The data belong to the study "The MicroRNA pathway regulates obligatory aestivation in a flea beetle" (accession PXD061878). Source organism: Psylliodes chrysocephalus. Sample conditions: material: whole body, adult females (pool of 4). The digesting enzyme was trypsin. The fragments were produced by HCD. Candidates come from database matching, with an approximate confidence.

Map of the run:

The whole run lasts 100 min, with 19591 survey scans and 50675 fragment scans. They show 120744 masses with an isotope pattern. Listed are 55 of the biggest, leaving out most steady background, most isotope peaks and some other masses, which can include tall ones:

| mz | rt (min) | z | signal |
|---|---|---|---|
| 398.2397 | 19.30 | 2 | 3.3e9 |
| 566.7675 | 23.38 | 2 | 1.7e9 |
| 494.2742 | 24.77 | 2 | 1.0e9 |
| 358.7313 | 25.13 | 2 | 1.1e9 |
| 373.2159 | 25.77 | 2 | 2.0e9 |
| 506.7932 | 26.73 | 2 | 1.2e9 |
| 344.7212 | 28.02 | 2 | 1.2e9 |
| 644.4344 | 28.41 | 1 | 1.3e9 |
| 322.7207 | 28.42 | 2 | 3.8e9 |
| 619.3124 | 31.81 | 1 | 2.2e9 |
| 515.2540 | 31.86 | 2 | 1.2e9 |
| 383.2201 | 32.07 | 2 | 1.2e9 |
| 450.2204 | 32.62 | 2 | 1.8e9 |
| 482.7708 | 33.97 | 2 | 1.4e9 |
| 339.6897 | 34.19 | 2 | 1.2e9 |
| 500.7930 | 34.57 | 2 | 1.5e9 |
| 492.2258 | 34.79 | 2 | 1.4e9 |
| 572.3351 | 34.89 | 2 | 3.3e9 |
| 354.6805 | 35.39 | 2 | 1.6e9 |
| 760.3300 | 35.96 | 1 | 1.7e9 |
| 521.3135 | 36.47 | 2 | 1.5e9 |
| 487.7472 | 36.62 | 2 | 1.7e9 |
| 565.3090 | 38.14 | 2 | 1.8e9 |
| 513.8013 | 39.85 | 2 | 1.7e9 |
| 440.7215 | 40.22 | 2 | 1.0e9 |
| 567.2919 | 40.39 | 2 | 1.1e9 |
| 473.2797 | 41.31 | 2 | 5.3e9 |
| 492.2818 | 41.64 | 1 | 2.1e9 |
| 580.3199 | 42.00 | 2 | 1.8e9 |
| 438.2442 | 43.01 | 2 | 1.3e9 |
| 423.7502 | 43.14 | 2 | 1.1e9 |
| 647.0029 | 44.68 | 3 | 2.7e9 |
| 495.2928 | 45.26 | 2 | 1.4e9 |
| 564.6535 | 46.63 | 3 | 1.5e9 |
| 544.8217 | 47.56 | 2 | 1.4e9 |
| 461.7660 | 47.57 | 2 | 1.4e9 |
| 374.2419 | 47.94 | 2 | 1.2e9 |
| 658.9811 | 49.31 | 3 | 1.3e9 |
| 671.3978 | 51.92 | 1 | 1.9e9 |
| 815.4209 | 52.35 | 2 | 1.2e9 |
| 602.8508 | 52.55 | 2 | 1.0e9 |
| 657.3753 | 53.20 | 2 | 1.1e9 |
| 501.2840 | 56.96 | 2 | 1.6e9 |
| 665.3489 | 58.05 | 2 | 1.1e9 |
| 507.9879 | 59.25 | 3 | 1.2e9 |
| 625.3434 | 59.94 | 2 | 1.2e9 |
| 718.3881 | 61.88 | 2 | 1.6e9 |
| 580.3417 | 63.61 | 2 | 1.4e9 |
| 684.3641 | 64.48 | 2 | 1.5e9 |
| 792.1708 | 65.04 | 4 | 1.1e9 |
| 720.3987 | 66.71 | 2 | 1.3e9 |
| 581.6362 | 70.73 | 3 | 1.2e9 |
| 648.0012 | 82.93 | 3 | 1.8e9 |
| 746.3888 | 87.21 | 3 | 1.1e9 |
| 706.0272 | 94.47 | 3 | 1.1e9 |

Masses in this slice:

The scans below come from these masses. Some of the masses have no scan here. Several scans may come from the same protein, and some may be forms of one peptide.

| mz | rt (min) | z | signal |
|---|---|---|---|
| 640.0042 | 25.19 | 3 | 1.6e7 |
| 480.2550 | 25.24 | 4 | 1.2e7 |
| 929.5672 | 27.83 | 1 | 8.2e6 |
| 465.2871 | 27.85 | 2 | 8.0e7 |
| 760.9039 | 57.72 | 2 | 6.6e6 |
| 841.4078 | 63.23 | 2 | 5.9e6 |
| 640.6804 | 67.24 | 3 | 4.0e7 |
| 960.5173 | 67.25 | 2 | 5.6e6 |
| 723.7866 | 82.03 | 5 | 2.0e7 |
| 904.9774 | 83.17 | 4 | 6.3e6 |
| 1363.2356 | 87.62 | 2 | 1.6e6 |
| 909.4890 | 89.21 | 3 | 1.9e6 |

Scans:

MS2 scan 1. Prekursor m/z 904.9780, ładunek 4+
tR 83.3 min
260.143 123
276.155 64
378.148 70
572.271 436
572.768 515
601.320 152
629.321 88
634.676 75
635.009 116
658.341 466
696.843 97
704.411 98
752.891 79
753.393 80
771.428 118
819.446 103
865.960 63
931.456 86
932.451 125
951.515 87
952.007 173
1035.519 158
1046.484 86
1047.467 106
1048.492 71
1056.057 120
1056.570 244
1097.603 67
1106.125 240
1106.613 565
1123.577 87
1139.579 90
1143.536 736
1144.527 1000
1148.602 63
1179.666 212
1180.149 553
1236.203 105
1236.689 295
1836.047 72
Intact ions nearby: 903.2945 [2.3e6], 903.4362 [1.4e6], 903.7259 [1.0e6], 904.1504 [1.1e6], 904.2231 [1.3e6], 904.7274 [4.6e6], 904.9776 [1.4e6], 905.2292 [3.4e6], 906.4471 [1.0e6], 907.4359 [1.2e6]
Proposed peptide: YTMKPVVSELEN[+0.9840]LLQRPIVFLPDC[+57.0215]IGPEVEK with an M+2 precursor
Conf.: weak
Runners-up: YTMKPVVSELENLLQ[+0.9840]RPIVFLPDC[+57.0215]IGPEVEK with an M+2 precursor [very weak]
Peak annotations for the leading candidate: 260.14 int MK, 276.16 y2, 378.15 b3-H2O, 572.27 y10++, 572.77 y10++ isotope, 601.32 y5, 635.01 b16+++, 658.34 y6, 696.84 b12++, 753.39 b13++, 771.43 y7, 819.45 b7, 931.46 y8, 932.45 y8 isotope, 952.01 b16++, 1035.52 b9, 1046.48 y9, 1097.60 b19-H2O++, 1106.61 b19++, 1143.54 y10, 1148.60 b10, 1180.15 b20++, 1236.69 b21++

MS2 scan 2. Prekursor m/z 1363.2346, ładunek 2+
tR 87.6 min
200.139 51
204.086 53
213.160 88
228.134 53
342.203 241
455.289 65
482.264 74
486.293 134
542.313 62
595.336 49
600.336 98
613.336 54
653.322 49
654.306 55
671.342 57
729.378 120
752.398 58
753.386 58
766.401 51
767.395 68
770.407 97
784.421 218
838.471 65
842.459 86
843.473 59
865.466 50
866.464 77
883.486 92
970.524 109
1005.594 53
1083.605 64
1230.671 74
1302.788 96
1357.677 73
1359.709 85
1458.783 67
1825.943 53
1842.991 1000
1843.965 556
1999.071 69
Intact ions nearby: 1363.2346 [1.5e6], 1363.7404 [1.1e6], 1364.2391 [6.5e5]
Proposed peptide: VIEISANGVPSSLVEFLQIENPLEK
Conf.: very strong
Runners-up: -
Peak annotations: 213.16 b2, 342.20 b3, 455.29 b4, 486.29 y4, 542.31 b5, 595.34 b6-H2O, 600.34 y5, 729.38 y6, 766.40 b8-H2O, 767.40 b8-NH3, 784.42 b8, 842.46 y7, 865.47 b9-H2O, 866.46 b9-NH3, 883.49 b9, 970.52 y8, 1083.61 y9, 1230.67 y10, 1359.71 y11, 1458.78 y12, 1825.94 y16-NH3, 1842.99 y16, 1999.07 y18

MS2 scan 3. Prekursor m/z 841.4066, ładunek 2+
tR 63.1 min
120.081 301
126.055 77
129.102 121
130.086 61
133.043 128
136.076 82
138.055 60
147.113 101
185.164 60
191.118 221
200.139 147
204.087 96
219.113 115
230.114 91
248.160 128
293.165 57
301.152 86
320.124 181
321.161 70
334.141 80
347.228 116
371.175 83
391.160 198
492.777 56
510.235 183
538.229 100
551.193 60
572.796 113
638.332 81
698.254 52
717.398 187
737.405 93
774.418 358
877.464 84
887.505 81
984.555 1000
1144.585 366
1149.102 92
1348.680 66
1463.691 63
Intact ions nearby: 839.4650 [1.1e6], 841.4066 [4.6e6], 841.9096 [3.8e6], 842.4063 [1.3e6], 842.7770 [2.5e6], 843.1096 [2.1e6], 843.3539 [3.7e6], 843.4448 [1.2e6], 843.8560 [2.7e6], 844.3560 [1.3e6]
Proposed peptide: AFDGFC[+57.0215]PLGPC[+57.0215]IVTK
Conf.: very strong
Runners-up: -
Peak annotations: 120.08 immonium F, 129.10 y1-H2O, 130.09 y1-NH3, 133.04 immonium C(cam), 147.11 y1, 191.12 a2, 219.11 b2, 248.16 y2, 320.12 int FDG, 334.14 b3, 347.23 y3, 371.18 int C[+57.0215]PL, 391.16 b4, 492.78 y9++, 510.24 a5, 538.23 b5, 572.80 y10++, 638.33 int PLGPC[+57.0215]I, 698.25 b6, 717.40 y6, 774.42 y7, 887.51 y8, 984.56 y9, 1144.59 y10, 1348.68 y12, 1463.69 y13

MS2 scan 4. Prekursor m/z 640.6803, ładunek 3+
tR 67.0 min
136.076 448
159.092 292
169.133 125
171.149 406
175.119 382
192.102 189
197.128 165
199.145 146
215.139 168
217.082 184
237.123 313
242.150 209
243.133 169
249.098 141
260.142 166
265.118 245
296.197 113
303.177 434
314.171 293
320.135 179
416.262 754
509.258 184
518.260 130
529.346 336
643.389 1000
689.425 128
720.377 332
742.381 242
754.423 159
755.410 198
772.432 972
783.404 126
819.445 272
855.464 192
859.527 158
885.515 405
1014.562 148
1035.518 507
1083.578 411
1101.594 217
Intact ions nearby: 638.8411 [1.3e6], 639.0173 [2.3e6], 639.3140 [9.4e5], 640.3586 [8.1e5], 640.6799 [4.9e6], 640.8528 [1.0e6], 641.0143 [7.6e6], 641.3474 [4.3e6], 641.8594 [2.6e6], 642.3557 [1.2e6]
Proposed peptide: YTMKPVVSELENLLQR
Conf.: very strong
Runners-up: -
Peak annotations: 136.08 immonium Y, 169.13 int PV-CO, 171.15 int VV-CO, 175.12 y1, 197.13 int PV, 199.15 int VV, 215.14 int EL-CO, 217.08 int SE, 237.12 a2, 242.15 int LQ, 243.13 int EL, 260.14 int MK, 265.12 b2, 296.20 int PVV, 303.18 y2, 416.26 y3, 509.26 b9-H2O++, 518.26 b9++, 529.35 y4, 643.39 y5, 720.38 b6, 754.42 y6-H2O, 755.41 y6-NH3, 772.43 y6, 819.45 b7, 885.52 y7, 1014.56 y8, 1035.52 b9, 1083.58 y9-H2O, 1101.59 y9

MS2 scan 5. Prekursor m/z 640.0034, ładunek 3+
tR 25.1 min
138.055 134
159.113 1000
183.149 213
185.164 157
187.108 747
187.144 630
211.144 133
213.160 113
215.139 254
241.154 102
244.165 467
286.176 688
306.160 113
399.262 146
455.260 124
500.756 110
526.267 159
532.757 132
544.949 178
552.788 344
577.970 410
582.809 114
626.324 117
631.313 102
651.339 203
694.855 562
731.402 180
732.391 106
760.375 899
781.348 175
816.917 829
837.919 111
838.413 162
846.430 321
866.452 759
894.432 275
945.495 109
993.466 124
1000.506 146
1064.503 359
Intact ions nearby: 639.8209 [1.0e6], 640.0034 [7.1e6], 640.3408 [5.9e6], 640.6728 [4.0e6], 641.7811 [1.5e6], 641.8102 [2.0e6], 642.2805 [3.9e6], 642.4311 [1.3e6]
Proposed peptide: SVVLMSHLGRPDGNPNPK
Conf.: very strong
Runners-up: -
Peak annotations: 159.11 a2, 185.16 int VL-CO, 187.11 b2, 213.16 int VL, 244.17 y2, 286.18 b3, 399.26 b4, 455.26 y4, 526.27 y10++, 544.95 y15+++, 577.97 y16+++, 582.81 y11++, 626.32 y6, 651.34 y12++, 694.86 y13++, 760.38 y14++, 816.92 y15++, 837.92 b16++, 838.41 y8, 866.45 y16++

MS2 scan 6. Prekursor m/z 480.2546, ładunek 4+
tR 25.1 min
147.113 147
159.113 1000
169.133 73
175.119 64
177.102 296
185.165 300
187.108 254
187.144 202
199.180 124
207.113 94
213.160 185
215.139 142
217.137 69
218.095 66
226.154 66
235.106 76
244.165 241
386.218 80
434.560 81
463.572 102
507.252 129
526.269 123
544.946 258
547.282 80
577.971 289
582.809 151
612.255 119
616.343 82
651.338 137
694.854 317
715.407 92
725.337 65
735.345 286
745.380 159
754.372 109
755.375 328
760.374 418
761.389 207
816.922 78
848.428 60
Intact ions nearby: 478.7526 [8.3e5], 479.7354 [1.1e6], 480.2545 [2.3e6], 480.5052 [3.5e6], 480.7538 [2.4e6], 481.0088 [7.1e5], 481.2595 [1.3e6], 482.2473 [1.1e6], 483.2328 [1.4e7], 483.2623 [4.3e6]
Same neutral mass as scan 5, in a different charge state and at about the same time. Shared peaks include scan 5's y10++, y11++, y12++, y13++, y14++, y15++, y15+++ and y16+++.
Proposed peptide: SVVLMSHLGRPDGNPNPK
Conf.: very strong
Runners-up: -
Peak annotations: 147.11 y1, 159.11 a2, 185.17 int VL-CO, 187.11 b2, 213.16 int VL, 226.15 y2-H2O, 244.17 y2, 434.56 y12+++, 463.57 y13+++, 507.25 y14+++, 526.27 y10++, 544.95 y15+++, 577.97 y16+++, 582.81 y11++, 651.34 y12++, 694.85 y13++, 760.37 y14++, 816.92 y15++

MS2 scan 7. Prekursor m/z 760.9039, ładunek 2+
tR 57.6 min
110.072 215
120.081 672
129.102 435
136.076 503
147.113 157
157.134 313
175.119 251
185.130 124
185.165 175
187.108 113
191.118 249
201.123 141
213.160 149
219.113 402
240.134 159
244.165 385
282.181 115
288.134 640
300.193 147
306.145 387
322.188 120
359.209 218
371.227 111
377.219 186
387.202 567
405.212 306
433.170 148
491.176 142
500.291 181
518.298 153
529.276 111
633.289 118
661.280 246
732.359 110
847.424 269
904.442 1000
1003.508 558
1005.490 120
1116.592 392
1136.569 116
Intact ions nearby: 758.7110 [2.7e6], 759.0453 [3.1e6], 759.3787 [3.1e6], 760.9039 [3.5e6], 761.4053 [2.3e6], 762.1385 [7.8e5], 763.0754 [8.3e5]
Proposed peptide: FASVIVGPYDDIPK
Conf.: very strong
Runners-up: -
Peak annotations: 120.08 immonium F, 129.10 y1-H2O, 136.08 immonium Y, 147.11 y1, 185.17 int VI-CO, 187.11 int SV, 191.12 a2, 213.16 int VI, 219.11 b2, 244.17 y2, 282.18 int SVI-H2O, 288.13 b3-H2O, 300.19 int SVI, 306.15 b3, 371.23 int ASVI, 377.22 a4, 387.20 b4-H2O, 405.21 b4, 433.17 int GPYD, 491.18 int PYDD, 500.29 b5-H2O, 518.30 b5, 732.36 y6-H2O, 847.42 y7, 904.44 y8, 1003.51 y9, 1116.59 y10

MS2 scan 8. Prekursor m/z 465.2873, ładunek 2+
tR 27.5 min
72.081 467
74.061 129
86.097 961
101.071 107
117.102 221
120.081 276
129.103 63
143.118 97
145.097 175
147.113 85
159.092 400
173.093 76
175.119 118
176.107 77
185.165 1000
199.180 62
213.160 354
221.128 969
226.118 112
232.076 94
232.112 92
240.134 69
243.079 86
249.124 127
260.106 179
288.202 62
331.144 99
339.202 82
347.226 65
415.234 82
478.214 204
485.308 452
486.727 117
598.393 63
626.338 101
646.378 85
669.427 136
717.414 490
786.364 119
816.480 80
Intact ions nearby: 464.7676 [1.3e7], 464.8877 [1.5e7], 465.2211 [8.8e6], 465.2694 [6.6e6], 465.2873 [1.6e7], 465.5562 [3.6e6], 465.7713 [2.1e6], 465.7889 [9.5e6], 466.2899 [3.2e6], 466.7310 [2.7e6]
Proposed peptide: IVAALDTVK
Conf.: very strong
Runners-up: -
Peak annotations: 72.08 immonium V, 74.06 immonium T, 86.10 immonium L/I, 129.10 y1-H2O, 147.11 y1, 185.17 a2, 213.16 b2, 347.23 y3, 646.38 y6, 717.41 y7, 816.48 y8
Another precursor seems to contribute: VC[+57.0215]ALPQIK, 2+, precursor 464.77. Ions: 260.11 b2, 331.14 b3, 485.31 y4, 598.39 y5, 669.43 y6

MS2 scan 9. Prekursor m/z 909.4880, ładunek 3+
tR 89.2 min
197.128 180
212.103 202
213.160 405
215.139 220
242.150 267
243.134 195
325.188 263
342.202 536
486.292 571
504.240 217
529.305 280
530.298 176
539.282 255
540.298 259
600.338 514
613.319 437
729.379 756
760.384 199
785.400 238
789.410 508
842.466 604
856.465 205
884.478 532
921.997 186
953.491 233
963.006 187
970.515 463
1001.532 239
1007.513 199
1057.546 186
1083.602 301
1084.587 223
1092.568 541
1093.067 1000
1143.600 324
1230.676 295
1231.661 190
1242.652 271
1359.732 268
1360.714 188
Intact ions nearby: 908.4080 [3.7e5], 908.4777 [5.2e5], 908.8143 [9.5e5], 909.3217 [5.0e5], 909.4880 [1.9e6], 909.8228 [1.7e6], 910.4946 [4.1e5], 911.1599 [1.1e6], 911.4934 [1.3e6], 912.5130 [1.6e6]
Against scan 2, the neutral mass is about 0.99 Da heavier. The peaks in common include scan 2's y4, y5, y6, y7, y8, y9, y10 and y11. Shifted by that mass: scan 2's b8 to 785.40, b9 to 884.48.
Proposed peptide: VIEISAN[+0.9840]GVPSSLVEFLQIENPLEK
Conf.: strong
Runners-up: -
Peak annotations: 197.13 int VP, 212.10 int NP, 213.16 b2, 215.14 int IE-CO, 242.15 int LQ, 243.13 int IE, 325.19 int NPL, 342.20 b3, 486.29 y4, 600.34 y5, 613.32 int PSSLVE, 729.38 y6, 785.40 b8, 842.47 y7, 884.48 b9, 922.00 y16++, 953.49 y8-NH3, 963.01 y17-NH3++, 970.52 y8, 1057.55 y19++, 1083.60 y9, 1093.07 y20++, 1230.68 y10, 1359.73 y11

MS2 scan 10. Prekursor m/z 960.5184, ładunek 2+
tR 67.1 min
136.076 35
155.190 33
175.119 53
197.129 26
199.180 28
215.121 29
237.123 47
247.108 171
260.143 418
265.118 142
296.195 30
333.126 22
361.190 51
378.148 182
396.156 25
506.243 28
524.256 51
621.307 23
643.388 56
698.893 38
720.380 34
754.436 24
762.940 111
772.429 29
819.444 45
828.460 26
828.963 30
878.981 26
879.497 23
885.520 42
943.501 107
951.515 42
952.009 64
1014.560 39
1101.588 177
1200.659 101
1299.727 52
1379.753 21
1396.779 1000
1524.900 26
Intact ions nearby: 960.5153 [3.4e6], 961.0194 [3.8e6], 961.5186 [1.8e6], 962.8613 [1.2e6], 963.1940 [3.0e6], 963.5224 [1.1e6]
Same neutral mass as scan 4, in a different charge state and at about the same time. Shared peaks include that scan's b6, b7, y1, y5, y6, y7, y8 and y9.
Proposed peptide: YTMKPVVSELENLLQR
Conf.: very strong
Runners-up: -
Peak annotations: 136.08 immonium Y, 175.12 y1, 197.13 int PV, 237.12 a2, 247.11 b2-H2O, 260.14 int MK, 265.12 b2, 296.20 int PVV, 361.19 int TMK, 378.15 b3-H2O, 396.16 b3, 506.24 b4-H2O, 524.26 b4, 621.31 b5, 643.39 y5, 698.89 y12++, 720.38 b6, 762.94 y13++, 772.43 y6, 819.44 b7, 828.46 y14++, 828.96 y14++ isotope, 878.98 y15++, 885.52 y7, 951.52 prec-H2O++, 952.01 prec-NH3++, 1014.56 y8, 1101.59 y9, 1200.66 y10, 1299.73 y11, 1379.75 y12-NH3, 1396.78 y12

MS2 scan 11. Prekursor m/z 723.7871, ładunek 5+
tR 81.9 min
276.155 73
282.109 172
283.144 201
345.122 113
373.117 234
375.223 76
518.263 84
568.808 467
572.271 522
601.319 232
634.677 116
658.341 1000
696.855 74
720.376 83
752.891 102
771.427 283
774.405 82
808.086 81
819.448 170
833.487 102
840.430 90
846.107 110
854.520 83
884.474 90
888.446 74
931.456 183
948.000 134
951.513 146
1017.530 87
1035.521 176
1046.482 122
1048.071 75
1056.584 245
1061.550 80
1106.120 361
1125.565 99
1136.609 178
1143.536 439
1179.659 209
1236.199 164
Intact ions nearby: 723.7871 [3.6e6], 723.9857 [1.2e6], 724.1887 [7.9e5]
Proposed peptide: YTMKPVVSELENLLQRPIVFLPDC[+57.0215]IGPEVEK with an M+1 precursor
Conf.: very strong
Runners-up: -
Peak annotations: 276.16 y2, 373.12 int PDC[+57.0215], 375.22 y3, 518.26 b9++, 572.27 y10++, 601.32 y5, 634.68 b16+++, 658.34 y6, 720.38 b6, 752.89 b13++, 771.43 y7, 819.45 b7, 931.46 y8, 951.51 b16++, 1035.52 b9, 1046.48 y9, 1048.07 b18-NH3++, 1056.58 b18++, 1106.12 b19++, 1143.54 y10, 1179.66 b20++, 1236.20 b21++

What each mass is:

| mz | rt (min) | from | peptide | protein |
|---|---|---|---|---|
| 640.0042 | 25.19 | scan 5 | SVVLMSHLGRPDGNPNPK | Phosphoglycerate kinase (A0A9P0D9P9) |
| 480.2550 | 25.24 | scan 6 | SVVLMSHLGRPDGNPNPK | Phosphoglycerate kinase (A0A9P0D9P9) |
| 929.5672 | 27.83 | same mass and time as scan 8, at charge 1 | IVAALDTVK | Phosphoglycerate kinase (A0A9P0D9P9) |
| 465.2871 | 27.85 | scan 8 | IVAALDTVK | Phosphoglycerate kinase (A0A9P0D9P9) |
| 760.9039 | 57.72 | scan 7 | FASVIVGPYDDIPK | Fumarylacetoacetase-like C-terminal domain-containing protein (A0A9P0CI36) |
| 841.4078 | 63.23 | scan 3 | AFDGFC[+57.0215]PLGPC[+57.0215]IVTK | Fumarylacetoacetase-like C-terminal domain-containing protein (A0A9P0CI36) |
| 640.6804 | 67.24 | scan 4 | YTMKPVVSELENLLQR | Phosphoglycerate kinase (A0A9P0D9P9) |
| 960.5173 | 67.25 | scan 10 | YTMKPVVSELENLLQR | Phosphoglycerate kinase (A0A9P0D9P9) |
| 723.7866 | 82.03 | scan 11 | YTMKPVVSELENLLQRPIVFLPDC[+57.0215]IGPEVEK with an M+1 precursor | Phosphoglycerate kinase (A0A9P0D9P9) |
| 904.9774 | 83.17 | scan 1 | YTMKPVVSELEN[+0.9840]LLQRPIVFLPDC[+57.0215]IGPEVEK with an M+2 precursor (uncertain) | Phosphoglycerate kinase (A0A9P0D9P9) |
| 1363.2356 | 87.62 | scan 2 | VIEISANGVPSSLVEFLQIENPLEK | Fumarylacetoacetase-like C-terminal domain-containing protein (A0A9P0CI36) |
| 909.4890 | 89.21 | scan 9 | VIEISAN[+0.9840]GVPSSLVEFLQIENPLEK | Fumarylacetoacetase-like C-terminal domain-containing protein (A0A9P0CI36) |

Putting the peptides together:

- Scans 1, 4, 5, 6, 8, 10 and 11: 4 peptides of Phosphoglycerate kinase (PSYICH_LOCUS11783, A0A9P0D9P9). These scans cover residues 68-76 and 85-133 of its 444 residues.
- Scans 2, 3, 7 and 9: 3 peptides of Fumarylacetoacetase-like C-terminal domain-containing protein (PSYICH_LOCUS242, A0A9P0CI36). These scans cover residues 40-64, 121-134 and 194-208 of its 298 residues.